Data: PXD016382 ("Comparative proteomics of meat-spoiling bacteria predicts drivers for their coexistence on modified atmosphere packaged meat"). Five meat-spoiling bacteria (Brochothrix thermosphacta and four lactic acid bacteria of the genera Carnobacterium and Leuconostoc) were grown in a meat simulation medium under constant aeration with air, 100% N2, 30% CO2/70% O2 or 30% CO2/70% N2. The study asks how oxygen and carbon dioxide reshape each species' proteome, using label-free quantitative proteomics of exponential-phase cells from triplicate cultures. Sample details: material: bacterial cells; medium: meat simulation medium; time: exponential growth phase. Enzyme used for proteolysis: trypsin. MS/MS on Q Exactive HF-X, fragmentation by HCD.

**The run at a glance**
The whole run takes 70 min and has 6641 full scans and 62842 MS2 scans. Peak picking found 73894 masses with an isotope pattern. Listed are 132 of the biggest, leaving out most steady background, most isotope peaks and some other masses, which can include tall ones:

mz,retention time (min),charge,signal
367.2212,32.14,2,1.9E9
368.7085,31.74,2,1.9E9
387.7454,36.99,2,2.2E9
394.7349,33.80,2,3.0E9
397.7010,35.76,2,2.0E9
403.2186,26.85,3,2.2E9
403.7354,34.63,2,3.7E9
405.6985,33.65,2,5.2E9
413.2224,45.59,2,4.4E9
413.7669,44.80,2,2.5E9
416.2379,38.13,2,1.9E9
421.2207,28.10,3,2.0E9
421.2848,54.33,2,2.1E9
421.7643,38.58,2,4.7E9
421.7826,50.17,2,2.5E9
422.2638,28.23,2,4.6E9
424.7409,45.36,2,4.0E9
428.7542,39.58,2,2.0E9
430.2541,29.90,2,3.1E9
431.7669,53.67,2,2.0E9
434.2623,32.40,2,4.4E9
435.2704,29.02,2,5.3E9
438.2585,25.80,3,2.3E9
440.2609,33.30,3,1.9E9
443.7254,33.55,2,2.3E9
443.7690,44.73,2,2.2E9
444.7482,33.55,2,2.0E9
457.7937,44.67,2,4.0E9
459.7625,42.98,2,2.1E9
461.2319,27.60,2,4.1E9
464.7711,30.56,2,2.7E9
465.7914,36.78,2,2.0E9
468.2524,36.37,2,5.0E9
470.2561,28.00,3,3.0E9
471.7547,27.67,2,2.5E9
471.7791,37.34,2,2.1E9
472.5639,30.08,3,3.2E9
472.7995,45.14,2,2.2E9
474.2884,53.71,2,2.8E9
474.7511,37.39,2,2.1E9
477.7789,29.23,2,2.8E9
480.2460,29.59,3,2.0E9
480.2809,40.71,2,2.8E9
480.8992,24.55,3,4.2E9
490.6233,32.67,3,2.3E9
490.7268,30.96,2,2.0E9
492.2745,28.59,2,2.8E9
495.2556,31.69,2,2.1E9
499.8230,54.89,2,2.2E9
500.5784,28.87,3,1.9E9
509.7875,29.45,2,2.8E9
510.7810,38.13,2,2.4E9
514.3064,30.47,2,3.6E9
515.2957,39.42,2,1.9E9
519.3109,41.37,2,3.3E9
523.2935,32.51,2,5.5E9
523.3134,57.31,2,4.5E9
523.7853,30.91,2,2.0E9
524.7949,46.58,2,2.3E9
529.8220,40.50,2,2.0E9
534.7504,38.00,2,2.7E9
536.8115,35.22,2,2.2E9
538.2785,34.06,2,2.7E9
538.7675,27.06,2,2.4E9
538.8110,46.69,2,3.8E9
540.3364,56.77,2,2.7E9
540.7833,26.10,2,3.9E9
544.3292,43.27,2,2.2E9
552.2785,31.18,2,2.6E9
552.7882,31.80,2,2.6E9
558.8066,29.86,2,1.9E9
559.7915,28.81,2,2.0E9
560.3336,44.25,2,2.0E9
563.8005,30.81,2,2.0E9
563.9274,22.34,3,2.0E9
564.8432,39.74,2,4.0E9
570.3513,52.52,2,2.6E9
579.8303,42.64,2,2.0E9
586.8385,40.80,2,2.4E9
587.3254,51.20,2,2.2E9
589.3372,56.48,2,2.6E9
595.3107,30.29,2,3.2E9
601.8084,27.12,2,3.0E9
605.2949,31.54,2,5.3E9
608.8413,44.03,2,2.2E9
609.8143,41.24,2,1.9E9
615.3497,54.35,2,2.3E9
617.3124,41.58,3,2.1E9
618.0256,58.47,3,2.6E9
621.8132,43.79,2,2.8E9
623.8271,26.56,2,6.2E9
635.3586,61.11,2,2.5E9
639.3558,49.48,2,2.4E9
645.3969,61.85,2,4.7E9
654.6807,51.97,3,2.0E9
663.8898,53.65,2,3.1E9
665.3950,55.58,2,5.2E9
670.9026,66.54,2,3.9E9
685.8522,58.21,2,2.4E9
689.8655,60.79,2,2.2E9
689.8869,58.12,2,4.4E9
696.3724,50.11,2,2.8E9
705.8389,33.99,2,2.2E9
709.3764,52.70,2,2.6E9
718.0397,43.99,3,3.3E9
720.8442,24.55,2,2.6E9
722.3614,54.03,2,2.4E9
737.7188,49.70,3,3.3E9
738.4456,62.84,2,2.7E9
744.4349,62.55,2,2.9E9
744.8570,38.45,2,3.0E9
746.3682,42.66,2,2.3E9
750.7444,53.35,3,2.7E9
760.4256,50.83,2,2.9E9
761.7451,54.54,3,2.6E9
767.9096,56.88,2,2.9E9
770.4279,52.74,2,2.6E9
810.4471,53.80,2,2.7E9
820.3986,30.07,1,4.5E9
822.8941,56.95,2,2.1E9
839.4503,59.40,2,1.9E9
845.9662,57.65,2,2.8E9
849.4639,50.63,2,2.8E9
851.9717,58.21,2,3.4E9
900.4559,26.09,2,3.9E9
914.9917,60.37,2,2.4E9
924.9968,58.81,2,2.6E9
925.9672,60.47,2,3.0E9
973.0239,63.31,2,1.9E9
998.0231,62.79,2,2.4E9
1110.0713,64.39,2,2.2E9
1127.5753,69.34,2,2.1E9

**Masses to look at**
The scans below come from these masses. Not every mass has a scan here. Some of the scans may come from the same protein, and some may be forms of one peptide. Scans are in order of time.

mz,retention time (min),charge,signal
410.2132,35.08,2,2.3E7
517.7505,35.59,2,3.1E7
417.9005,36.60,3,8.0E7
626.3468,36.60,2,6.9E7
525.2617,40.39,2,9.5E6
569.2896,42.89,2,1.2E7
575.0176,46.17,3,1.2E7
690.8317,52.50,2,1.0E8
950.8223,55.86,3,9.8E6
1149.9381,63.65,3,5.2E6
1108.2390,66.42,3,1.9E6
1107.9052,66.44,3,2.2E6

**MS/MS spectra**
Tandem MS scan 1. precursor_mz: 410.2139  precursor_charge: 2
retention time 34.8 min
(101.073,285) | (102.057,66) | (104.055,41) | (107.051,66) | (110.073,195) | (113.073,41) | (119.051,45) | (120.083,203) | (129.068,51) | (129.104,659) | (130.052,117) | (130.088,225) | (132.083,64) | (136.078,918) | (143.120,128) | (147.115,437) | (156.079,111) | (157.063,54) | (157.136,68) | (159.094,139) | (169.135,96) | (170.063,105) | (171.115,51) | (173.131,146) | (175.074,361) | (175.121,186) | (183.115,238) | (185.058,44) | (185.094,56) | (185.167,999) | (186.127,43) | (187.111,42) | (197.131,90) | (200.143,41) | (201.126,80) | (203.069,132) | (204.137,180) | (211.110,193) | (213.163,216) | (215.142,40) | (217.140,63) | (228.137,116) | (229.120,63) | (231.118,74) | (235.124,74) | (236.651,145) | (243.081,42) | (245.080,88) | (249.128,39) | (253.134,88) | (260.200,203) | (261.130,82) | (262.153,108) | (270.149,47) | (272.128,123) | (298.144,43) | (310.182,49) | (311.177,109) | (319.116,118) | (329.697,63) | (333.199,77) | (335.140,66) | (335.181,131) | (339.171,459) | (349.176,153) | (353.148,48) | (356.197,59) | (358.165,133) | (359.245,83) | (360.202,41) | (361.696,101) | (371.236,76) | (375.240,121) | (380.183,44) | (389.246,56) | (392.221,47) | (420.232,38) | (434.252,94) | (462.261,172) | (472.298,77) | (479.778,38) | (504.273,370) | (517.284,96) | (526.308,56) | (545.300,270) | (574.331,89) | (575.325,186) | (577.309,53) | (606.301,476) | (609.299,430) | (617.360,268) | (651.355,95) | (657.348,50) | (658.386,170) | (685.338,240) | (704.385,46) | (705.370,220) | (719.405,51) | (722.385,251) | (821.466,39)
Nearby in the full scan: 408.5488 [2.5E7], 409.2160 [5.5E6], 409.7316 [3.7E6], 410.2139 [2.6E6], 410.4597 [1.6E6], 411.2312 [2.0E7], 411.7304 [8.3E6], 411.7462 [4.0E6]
Assignment: DSLDEIK 50%; or DSLDELK 50%
Source protein: Alpha-glycerophosphate oxidase (glpO, A0AAW9K5G9)
Interpreted peaks (first sequence): y1 (147.115); y2 (260.200); y3 (389.246); y4 (504.273); y5 (617.360); y6 (704.385); b2 (203.069); y1-H2O (129.104); y1-NH3 (130.088); y3-H2O (371.236); b2-H2O (185.058); b3-H2O (298.144); a2 (175.074); Imm-E (102.057)

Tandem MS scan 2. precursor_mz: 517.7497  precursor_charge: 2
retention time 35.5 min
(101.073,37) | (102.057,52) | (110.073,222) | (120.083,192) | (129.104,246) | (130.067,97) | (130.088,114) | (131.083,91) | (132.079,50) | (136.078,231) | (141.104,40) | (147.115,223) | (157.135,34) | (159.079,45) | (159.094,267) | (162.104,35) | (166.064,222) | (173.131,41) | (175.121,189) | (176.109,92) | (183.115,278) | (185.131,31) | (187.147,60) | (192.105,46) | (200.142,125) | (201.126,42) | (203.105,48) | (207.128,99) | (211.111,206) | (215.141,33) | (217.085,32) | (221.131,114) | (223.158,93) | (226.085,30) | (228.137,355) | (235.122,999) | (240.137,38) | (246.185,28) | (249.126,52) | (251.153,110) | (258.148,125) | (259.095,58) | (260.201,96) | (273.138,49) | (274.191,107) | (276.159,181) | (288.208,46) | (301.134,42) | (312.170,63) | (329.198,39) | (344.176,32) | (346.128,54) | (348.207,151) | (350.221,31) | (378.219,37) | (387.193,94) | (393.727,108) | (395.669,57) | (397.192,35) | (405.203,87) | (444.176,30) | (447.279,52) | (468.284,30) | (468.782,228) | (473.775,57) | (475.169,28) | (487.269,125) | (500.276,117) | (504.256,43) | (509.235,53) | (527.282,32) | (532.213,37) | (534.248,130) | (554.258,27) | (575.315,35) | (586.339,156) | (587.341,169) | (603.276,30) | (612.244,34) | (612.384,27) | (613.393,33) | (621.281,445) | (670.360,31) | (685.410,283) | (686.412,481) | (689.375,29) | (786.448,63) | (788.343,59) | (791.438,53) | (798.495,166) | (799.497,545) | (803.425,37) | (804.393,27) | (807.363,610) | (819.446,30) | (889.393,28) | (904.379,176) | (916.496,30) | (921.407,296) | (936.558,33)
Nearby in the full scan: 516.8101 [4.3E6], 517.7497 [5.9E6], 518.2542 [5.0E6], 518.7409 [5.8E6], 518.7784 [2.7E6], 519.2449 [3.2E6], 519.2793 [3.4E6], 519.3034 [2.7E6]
Assignment: LNWSEEEK 99%
Source protein: Alpha-glycerophosphate oxidase (glpO, A0AAW9K5G9)
Interpreted peaks: y1 (147.115); y2 (276.159); y3 (405.203); y4 (534.248); y5 (621.281); y6 (807.363); y7 (921.407); b2 (228.137); y1-H2O (129.104); y1-NH3 (130.088); y2-H2O (258.148); y3-H2O (387.193); y5-H2O (603.276); y6-NH3++ (395.669); y7-NH3 (904.379); b2-NH3 (211.111); b3-NH3 (397.192); a2 (200.142); parent-NH3++ (509.235); internal SEE (346.128); internal WSEE (532.213); Imm-E (102.057); Imm-W (159.094)

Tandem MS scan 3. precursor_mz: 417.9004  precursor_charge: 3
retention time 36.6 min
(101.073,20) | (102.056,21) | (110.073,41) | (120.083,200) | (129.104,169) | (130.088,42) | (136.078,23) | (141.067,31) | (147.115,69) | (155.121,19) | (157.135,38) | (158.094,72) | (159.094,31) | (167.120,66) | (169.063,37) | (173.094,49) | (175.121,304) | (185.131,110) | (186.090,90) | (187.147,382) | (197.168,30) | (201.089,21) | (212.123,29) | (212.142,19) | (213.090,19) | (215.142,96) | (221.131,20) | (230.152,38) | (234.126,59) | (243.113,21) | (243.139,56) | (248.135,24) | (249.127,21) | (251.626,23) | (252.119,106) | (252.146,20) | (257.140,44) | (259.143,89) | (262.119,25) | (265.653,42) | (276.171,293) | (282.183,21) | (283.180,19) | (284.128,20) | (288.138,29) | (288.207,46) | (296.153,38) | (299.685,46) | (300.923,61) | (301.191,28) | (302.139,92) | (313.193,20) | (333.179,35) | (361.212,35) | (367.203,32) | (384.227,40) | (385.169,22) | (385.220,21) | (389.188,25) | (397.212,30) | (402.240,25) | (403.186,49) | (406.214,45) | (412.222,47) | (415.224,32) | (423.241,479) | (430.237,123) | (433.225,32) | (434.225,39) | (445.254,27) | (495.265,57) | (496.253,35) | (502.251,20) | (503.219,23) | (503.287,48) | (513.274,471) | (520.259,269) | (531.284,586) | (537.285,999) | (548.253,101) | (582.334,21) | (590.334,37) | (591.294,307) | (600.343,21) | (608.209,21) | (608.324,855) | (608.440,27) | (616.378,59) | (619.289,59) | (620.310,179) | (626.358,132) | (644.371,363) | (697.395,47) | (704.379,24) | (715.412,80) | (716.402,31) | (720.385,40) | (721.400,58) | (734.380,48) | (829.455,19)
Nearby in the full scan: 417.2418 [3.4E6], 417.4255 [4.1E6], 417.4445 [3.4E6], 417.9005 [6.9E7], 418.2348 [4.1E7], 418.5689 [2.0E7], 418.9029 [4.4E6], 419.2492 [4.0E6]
Assignment: KTAETLANFTR 99%
Source protein: Single-stranded DNA-binding protein (ssb, A0AAW9KC82)
Interpreted peaks: y1 (175.121); y2 (276.171); y3 (423.241); y3++ (212.123); y4 (537.285); y5 (608.324); y6++ (361.212); b2 (230.152); b3 (301.191); b4 (430.237); b5 (531.284); b6 (644.371); b7 (715.412); b8 (829.455); y1-NH3 (158.094); y2-NH3 (259.143); y3-NH3 (406.214); y4-NH3 (520.259); y5-NH3 (591.294); y5-NH3++ (296.153); y6-NH3 (704.379); b2-H2O (212.142); b3-H2O (283.180); b5-H2O (513.274); b5-H2O++ (257.140); b6-H2O (626.358); b7-H2O (697.395); a4 (402.240); a5 (503.287); a6 (616.378); parent-NH3+++ (412.222); internal LA-CO (157.135); internal TA (173.094); internal LA (185.131); internal AN (186.090); internal TL-CO (187.147); internal AE (201.089); internal TL (215.142); internal FT-CO (221.131); internal FT (249.127); internal TAE-H2O (284.128); internal TAE (302.139); internal TAET (403.186); internal AETL (415.224); Imm-E (102.056); Imm-F (120.083)

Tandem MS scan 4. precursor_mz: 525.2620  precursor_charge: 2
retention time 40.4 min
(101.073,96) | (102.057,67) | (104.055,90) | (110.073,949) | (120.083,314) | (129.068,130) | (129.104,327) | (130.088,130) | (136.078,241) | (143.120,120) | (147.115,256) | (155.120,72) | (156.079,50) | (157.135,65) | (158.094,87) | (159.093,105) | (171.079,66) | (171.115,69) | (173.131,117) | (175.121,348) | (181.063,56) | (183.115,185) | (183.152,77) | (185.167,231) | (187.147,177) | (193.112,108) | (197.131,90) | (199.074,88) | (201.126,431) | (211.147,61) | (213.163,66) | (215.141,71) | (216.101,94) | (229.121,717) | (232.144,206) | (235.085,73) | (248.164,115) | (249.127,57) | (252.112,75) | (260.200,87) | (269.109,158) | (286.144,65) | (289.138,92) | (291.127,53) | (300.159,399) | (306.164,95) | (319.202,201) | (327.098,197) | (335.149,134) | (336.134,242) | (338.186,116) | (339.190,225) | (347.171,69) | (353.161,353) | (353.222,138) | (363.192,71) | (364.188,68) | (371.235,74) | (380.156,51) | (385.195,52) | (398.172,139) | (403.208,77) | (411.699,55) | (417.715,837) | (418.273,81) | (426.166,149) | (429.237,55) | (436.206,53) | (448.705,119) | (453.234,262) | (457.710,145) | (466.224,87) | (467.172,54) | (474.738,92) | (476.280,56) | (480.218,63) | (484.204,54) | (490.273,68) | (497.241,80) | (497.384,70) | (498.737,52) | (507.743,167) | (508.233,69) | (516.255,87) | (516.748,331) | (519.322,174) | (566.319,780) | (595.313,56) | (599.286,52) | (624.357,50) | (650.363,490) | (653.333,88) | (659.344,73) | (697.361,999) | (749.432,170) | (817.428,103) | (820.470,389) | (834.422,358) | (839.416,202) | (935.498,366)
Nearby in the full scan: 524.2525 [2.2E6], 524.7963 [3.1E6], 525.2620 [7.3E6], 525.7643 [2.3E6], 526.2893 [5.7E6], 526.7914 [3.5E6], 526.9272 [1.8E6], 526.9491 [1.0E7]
Assignment: TNHMLFMR 99%
Source protein: Alpha-glycerophosphate oxidase (glpO, A0AAW9K5G9)
Interpreted peaks: y1 (175.121); y2 (306.164); y3 (453.234); y4 (566.319); y5 (697.361); y6 (834.422); y6++ (417.715); y7++ (474.738); b2 (216.101); b3 (353.161); b4 (484.204); y1-NH3 (158.094); y2-NH3 (289.138); y3-NH3 (436.206); y7-NH3++ (466.224); b2-NH3 (199.074); b3-H2O (335.149); b3-NH3 (336.134); b4-NH3 (467.172); parent-H2O++ (516.255); parent-NH3++ (516.748); Imm-M (104.055); Imm-H (110.073); Imm-F (120.083)
Likely also present: IDAVMTVATK (2+, m/z 524.80): y1 (147.115); b2 (229.121); y2 (248.164); b3 (300.159); y3 (319.202); y4 (418.273); y5 (519.322); y6 (650.363); y7 (749.432); y8 (820.470); y9 (935.498)

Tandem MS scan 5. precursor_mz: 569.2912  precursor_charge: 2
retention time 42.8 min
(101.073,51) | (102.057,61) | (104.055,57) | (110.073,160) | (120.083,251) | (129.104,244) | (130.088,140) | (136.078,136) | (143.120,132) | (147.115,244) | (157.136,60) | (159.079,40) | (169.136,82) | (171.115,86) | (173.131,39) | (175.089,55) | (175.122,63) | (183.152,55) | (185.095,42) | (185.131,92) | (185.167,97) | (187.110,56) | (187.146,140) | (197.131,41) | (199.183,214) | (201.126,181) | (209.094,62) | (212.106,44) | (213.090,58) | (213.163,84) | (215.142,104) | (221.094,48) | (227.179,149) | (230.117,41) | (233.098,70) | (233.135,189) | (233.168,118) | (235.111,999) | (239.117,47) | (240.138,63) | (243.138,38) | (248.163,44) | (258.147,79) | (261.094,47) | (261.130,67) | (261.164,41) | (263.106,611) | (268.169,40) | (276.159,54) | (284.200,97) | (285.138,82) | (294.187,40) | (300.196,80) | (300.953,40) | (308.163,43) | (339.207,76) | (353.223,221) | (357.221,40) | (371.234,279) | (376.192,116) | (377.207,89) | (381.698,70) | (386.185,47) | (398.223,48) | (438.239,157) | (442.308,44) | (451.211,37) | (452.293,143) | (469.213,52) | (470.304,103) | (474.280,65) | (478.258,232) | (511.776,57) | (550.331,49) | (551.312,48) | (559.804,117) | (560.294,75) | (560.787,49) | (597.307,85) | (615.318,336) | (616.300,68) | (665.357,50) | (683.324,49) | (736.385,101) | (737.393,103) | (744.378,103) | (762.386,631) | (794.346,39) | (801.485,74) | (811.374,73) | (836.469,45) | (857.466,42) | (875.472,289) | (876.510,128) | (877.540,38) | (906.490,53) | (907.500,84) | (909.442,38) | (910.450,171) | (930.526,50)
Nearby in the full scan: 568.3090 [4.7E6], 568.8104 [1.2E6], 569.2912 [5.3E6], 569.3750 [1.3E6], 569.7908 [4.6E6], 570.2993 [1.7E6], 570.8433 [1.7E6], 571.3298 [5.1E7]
Assignment: DFIFHTTEK 99%
Source protein: Alpha/beta hydrolase (RAK27_04710, A0AAW9JTM3)
Interpreted peaks: y1 (147.115); y2 (276.159); y3 (377.207); y4 (478.258); y5 (615.318); y5++ (308.163); y6 (762.386); y6++ (381.698); y7 (875.472); y7++ (438.239); y8++ (511.776); b2 (263.106); b3 (376.192); y1-H2O (129.104); y1-NH3 (130.088); y2-H2O (258.147); y5-H2O (597.307); y6-H2O (744.378); y7-H2O (857.466); a2 (235.111); internal FI-CO (233.168); internal HT (239.117); internal FI (261.164); internal FH (285.138); internal FHT (386.185); internal IFH (398.223); internal HTTE (469.213); Imm-E (102.057); Imm-H (110.073); Imm-F (120.083)

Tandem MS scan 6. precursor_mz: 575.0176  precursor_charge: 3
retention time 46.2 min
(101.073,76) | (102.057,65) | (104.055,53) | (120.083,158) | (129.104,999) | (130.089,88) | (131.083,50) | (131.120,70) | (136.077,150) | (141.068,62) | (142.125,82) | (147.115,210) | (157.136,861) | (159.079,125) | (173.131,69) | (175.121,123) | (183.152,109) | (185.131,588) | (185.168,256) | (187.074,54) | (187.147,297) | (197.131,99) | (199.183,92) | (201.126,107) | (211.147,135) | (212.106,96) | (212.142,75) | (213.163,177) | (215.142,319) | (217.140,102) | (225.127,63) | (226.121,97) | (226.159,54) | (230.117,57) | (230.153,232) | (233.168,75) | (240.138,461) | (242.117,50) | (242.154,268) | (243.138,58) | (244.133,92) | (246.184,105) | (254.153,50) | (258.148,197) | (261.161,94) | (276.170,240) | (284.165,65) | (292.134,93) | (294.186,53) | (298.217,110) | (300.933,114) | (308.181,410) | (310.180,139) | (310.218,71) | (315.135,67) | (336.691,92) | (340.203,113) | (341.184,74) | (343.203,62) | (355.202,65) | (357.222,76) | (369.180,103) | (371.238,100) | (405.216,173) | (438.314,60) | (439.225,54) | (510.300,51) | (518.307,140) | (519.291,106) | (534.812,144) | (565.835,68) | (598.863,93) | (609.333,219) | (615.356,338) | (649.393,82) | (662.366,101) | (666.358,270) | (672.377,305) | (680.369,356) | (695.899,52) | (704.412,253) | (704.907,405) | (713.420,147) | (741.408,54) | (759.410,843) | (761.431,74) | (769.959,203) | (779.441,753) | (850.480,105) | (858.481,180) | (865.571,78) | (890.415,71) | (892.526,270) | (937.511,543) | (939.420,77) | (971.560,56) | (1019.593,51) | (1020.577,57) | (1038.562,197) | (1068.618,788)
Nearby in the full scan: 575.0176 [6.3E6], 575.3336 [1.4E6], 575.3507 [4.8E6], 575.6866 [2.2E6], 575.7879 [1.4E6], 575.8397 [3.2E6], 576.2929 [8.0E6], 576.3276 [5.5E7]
Assignment: ALIQTKPLVSGPLETR 99%
Source protein: Alpha/beta hydrolase (RAK27_04710, A0AAW9JTM3)
Interpreted peaks: y1 (175.121); y2 (276.170); y3 (405.216); y5 (615.356); y5++ (308.181); y6 (672.377); y6++ (336.691); y7 (759.410); y8 (858.481); y9 (971.560); y10 (1068.618); y10++ (534.812); y11++ (598.863); y12++ (649.393); y13++ (713.420); y14++ (769.959); b2 (185.131); b3 (298.217); b8 (865.571); y13-H2O++ (704.412); y13-NH3++ (704.907); b5-NH3 (510.300); a2 (157.136); internal VSG-H2O (226.121); internal SGP (242.117); internal VSG (244.133); internal PLV (310.218); internal IQT (343.203); internal SGPL (355.202); internal KPLV (438.314); Imm-Q (101.073); Imm-E (102.057)

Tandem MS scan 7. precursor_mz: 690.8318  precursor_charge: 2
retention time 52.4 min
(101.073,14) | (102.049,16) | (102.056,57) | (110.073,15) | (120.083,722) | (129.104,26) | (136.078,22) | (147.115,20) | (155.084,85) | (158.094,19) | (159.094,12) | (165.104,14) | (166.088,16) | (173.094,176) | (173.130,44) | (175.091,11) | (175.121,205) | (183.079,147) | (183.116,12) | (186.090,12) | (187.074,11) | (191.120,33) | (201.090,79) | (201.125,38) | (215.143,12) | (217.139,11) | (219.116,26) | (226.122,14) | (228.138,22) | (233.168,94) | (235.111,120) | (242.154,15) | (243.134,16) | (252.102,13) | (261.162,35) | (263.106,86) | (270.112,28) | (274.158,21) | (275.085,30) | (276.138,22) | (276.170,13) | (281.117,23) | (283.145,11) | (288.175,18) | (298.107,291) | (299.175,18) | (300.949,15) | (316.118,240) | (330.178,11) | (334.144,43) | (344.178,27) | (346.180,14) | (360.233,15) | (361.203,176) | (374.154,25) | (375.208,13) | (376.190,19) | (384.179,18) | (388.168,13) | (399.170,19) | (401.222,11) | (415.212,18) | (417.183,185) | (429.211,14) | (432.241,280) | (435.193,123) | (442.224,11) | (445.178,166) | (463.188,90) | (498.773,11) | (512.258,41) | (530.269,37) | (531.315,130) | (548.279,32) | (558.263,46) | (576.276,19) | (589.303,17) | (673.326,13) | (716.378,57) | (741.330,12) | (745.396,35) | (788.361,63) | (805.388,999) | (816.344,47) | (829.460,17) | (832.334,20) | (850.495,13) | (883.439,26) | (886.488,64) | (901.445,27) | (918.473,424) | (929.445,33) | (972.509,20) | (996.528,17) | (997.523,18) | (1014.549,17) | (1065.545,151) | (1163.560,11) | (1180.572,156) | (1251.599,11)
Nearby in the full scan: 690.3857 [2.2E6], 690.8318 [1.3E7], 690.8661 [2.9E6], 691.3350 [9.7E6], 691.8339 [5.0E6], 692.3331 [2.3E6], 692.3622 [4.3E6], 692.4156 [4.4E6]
Assignment: EADFINC[Carbamidomethyl]VAWR 99%
Source protein: Single-stranded DNA-binding protein (ssb, A0AAW9KC82)
Interpreted peaks: y1 (175.121); y2 (361.203); y3 (432.241); y4 (531.315); y6 (805.388); y7 (918.473); y8 (1065.545); y9 (1180.572); y10 (1251.599); b2 (201.090); b3 (316.118); b4 (463.188); b5 (576.276); y1-NH3 (158.094); y2-NH3 (344.178); y3-NH3 (415.212); y6-NH3 (788.361); y7-NH3 (901.445); b2-H2O (183.079); b3-H2O (298.107); b4-H2O (445.178); b5-H2O (558.263); b7-H2O (832.334); a1 (102.056); a2 (173.094); a4 (435.193); a5 (548.279); internal AD (187.074); internal IN (228.138); internal FI-CO (233.168); internal DF-CO (235.111); internal FI (261.162); internal DF (263.106); internal NC[Carbamidomethyl] (275.085); internal ADF (334.144); internal NC[Carbamidomethyl]V (374.154); internal FIN (375.208); internal DFI (376.190); internal INC[Carbamidomethyl] (388.168); Imm-F (120.083); Imm-W (159.094)

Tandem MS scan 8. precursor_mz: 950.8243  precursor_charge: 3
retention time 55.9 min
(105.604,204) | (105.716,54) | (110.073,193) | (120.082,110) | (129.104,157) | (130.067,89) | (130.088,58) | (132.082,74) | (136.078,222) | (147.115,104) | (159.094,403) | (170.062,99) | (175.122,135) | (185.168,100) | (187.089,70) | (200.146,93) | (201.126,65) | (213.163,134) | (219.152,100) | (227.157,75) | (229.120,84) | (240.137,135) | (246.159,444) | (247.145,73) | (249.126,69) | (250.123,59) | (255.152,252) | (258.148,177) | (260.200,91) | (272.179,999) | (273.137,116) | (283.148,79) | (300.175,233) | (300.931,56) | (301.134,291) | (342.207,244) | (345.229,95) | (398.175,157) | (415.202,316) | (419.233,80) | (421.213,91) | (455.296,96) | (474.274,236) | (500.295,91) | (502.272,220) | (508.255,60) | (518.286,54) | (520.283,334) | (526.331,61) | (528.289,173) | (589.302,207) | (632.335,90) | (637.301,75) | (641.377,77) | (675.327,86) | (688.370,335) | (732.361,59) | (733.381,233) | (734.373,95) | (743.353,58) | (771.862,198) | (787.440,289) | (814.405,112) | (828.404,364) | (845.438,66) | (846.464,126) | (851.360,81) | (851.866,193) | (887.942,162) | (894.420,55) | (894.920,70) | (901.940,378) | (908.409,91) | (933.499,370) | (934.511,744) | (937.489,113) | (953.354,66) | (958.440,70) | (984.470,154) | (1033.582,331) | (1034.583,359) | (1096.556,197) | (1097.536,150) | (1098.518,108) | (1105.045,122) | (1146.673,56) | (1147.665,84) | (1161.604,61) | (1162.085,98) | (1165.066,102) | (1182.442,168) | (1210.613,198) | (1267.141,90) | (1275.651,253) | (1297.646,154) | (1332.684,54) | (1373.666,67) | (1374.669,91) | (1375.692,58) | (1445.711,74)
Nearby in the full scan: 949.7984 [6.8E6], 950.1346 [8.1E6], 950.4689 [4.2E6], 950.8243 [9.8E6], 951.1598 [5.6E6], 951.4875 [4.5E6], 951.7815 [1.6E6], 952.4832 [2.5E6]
Assignment: WIDLILQHQQNYSNYSLTNEELK at M+1 99%
Source protein: Alpha/beta hydrolase (RAK27_04710, A0AAW9JTM3)
Interpreted peaks: y1 (147.115); y2 (260.200); y4 (518.286); y5 (632.335); y6 (733.381); y7 (846.464); y8 (933.499); y9 (1096.556); y10 (1210.613); y11 (1297.646); y16++ (984.470); y18++ (1105.045); y21++ (1275.651); b2 (300.175); b3 (415.202); b4 (528.289); b5 (641.377); y1-H2O (129.104); y1-NH3 (130.088); y21-NH3++ (1267.141); a2 (272.179); a4 (500.295); internal IDL (342.207); Imm-H (110.073); Imm-Y (136.078); Imm-W (159.094)

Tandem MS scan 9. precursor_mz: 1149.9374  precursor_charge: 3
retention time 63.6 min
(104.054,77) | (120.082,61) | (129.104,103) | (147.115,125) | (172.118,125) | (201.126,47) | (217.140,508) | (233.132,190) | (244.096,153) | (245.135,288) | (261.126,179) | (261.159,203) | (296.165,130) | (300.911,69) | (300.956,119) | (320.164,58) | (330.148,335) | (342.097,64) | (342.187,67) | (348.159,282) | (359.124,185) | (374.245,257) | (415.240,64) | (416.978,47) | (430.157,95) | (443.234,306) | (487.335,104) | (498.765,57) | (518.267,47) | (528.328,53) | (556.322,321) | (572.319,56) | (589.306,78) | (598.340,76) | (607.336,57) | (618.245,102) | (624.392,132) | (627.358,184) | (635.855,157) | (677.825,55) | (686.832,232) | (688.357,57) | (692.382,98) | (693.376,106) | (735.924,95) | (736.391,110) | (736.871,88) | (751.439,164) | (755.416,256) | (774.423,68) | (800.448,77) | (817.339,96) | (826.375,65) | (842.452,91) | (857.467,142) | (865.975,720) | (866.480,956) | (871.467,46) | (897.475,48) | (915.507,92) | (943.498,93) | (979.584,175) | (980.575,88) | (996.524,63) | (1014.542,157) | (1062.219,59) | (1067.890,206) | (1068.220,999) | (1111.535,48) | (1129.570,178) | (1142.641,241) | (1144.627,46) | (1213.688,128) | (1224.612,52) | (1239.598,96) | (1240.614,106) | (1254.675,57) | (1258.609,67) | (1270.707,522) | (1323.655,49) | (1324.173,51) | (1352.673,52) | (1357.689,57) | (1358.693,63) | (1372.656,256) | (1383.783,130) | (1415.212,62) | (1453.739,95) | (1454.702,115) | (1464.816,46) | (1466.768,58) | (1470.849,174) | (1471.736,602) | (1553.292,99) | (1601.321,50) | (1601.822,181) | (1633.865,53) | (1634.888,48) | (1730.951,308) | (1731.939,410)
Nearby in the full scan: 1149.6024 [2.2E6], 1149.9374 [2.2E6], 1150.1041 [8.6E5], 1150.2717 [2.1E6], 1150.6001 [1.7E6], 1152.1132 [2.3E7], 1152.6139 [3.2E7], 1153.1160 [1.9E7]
Assignment: MLPPTFIAQSTADQ[Deamidated]DVPYSIGAYLNQHILNK at M+1 45%; or MLPPTFIAQSTADQDVPYSIGAYLNQHILNK at M+2 35%; or MLPPTFIAQ[Deamidated]STADQDVPYSIGAYLNQHILNK at M+1 10%
Source protein: Alpha/beta hydrolase (RAK27_04710, A0AAW9JTM3)
Interpreted peaks (first sequence): y1 (147.115); y2 (261.159); y3 (374.245); y4 (487.335); y5 (624.392); y7 (866.480); y8 (979.584); y9 (1142.641); y10 (1213.688); y10++ (607.336); y11 (1270.707); y11++ (635.855); y12 (1383.783); y12++ (692.382); y13 (1470.849); y13++ (735.924); y14 (1633.865); y15 (1730.951); y15++ (865.975); y16++ (915.507); y22++ (1224.612); y24++ (1324.173); y28++ (1553.292); y29++ (1601.822); y29+++ (1068.220); b2 (245.135); b3 (342.187); b7 (800.448); b8 (871.467); y1-H2O (129.104); y15-NH3++ (857.467); b27-H2O++ (1471.736); a2 (217.140); internal PPT (296.165); internal PYS-H2O (330.148); internal PYS (348.159); internal PPTF (443.234); internal PYSIG (518.267); internal PPTFI (556.322); internal PYSIGA (589.306); internal PPTFIA (627.358); Imm-M (104.054); Imm-F (120.082)

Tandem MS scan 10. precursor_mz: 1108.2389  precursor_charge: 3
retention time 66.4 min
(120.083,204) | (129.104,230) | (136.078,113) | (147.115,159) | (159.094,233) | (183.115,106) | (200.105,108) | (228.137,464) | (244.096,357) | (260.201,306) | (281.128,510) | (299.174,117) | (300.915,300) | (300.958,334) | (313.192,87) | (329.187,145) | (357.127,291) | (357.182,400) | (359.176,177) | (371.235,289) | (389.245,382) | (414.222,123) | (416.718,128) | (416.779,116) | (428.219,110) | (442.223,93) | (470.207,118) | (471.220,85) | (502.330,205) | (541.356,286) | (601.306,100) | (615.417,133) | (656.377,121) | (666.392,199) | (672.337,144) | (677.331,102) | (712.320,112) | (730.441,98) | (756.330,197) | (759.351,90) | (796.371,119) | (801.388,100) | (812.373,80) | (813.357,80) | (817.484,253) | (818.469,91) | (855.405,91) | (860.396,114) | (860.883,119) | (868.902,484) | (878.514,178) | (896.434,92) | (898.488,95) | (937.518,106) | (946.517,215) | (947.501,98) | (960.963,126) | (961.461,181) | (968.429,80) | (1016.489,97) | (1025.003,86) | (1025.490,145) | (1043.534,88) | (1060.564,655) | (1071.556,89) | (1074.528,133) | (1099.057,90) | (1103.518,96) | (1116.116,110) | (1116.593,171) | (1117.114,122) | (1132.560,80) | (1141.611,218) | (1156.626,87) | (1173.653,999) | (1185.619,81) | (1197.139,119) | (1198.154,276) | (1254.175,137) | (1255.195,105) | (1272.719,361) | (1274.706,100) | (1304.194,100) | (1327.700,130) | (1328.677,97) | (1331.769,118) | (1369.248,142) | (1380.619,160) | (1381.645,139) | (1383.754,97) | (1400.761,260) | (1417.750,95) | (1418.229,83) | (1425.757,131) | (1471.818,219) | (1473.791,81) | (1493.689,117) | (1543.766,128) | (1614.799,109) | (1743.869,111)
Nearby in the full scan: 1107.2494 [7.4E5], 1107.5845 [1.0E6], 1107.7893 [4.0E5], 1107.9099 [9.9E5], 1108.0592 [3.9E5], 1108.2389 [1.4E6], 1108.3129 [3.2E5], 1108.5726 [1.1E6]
Assignment: LNWSEEEKSNYINELAQVINESDLIELK at M+2 99%
Source protein: Alpha-glycerophosphate oxidase (glpO, A0AAW9K5G9)
Interpreted peaks: y1 (147.115); y2 (260.201); y3 (389.245); y4 (502.330); y5 (615.417); y6 (730.441); y7 (817.484); y8 (946.517); y9 (1060.564); y10 (1173.653); y11 (1272.719); y12 (1400.761); y13 (1471.818); b2 (228.137); b3 (414.222); b6 (759.351); b8 (1016.489); b9 (1103.518); b11 (1380.619); b12 (1493.689); b14++ (868.902); b16++ (960.963); b17++ (1025.003); b18++ (1074.528); y1-H2O (129.104); y3-H2O (371.235); y9-NH3 (1043.534); y10-NH3 (1156.626); y12-NH3 (1383.754); b14-NH3++ (860.396); internal AQV (299.174); internal LAQ (313.192); internal INE (357.182); internal NELA (428.219); Imm-Y (136.078); Imm-W (159.094); b16++ iso1 (961.461)

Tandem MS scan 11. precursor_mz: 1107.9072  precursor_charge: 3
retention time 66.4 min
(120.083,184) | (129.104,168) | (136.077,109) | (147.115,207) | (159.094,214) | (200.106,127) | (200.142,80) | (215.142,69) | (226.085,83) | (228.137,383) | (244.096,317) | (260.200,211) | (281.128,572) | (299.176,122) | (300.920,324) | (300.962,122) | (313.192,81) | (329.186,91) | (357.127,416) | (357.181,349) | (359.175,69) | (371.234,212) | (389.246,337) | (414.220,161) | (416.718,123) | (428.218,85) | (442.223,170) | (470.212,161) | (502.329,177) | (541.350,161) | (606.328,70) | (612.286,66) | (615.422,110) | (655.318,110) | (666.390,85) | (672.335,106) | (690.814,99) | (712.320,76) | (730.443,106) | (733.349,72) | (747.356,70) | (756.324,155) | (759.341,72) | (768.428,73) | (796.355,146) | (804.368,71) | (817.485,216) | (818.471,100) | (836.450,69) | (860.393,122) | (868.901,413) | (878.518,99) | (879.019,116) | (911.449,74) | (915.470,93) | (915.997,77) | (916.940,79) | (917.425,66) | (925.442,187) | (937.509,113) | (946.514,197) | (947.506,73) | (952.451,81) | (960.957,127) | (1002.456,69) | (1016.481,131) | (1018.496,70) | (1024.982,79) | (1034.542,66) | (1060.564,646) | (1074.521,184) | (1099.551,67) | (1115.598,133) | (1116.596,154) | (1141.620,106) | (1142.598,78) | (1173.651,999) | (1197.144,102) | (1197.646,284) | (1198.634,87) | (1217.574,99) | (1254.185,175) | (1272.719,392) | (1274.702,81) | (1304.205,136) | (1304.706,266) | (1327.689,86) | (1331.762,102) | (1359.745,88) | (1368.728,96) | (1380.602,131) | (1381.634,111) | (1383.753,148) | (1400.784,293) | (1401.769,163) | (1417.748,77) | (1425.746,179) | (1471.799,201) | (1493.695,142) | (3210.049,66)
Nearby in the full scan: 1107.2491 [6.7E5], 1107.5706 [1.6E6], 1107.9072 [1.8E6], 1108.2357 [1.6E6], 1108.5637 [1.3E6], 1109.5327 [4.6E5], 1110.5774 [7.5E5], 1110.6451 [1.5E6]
Assignment: LNWSEEEKSNYINELAQVINESDLIELK at M+1 99%
Source protein: Alpha-glycerophosphate oxidase (glpO, A0AAW9K5G9)
Interpreted peaks: y1 (147.115); y2 (260.200); y3 (389.246); y4 (502.329); y5 (615.422); y6 (730.443); y7 (817.485); y8 (946.514); y9 (1060.564); y10 (1173.651); y11 (1272.719); y12 (1400.784); y13 (1471.799); b2 (228.137); b3 (414.220); b6 (759.341); b8 (1016.481); b10 (1217.574); b11 (1380.602); b11++ (690.814); b12 (1493.695); b12++ (747.356); b13++ (804.368); b14++ (868.901); b15++ (925.442); b16++ (960.957); b17++ (1024.982); b18++ (1074.521); y1-H2O (129.104); y3-H2O (371.234); y12-NH3 (1383.753); b5-H2O (612.286); b14-NH3++ (860.393); b15-NH3++ (916.940); b16-NH3++ (952.451); a2 (200.142); internal AQ (200.106); internal NE-H2O (226.085); internal NE (244.096); internal AQV (299.176); internal LAQ (313.192); internal INE (357.181); internal NELA (428.218); Imm-Y (136.077); Imm-W (159.094)

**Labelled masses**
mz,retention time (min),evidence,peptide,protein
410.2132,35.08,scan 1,DSLDEIK (I or L uncertain),glpO
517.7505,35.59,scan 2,LNWSEEEK,glpO
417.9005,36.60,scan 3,KTAETLANFTR,ssb
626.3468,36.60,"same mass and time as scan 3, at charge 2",KTAETLANFTR,ssb
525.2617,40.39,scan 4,TNHMLFMR,glpO
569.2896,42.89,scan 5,DFIFHTTEK,Alpha/beta hydrolase (A0AAW9JTM3)
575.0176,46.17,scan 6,ALIQTKPLVSGPLETR,Alpha/beta hydrolase (A0AAW9JTM3)
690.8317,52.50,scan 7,EADFINC[Carbamidomethyl]VAWR,ssb
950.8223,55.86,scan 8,WIDLILQHQQNYSNYSLTNEELK at M+1,Alpha/beta hydrolase (A0AAW9JTM3)
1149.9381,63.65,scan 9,MLPPTFIAQSTADQ[Deamidated]DVPYSIGAYLNQHILNK at M+1 (uncertain),Alpha/beta hydrolase (A0AAW9JTM3)
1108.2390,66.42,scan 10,LNWSEEEKSNYINELAQVINESDLIELK at M+2,glpO
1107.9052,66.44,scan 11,LNWSEEEKSNYINELAQVINESDLIELK at M+1,glpO

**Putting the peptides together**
- Scans 1, 2, 4, 10 and 11: 4 peptides of Alpha-glycerophosphate oxidase (glpO, A0AAW9K5G9). These scans cover residues 555-569 and 580-607 of its 609 residues.
- Scans 3 and 7: 2 peptides of Single-stranded DNA-binding protein (ssb, A0AAW9KC82). These scans cover residues 45-66 of its 183 residues.
- Scans 5, 6, 8 and 9: 4 peptides of Alpha/beta hydrolase (RAK27_04710, A0AAW9JTM3). These scans cover residues 6-14, 167-182 and 195-248 of its 283 residues.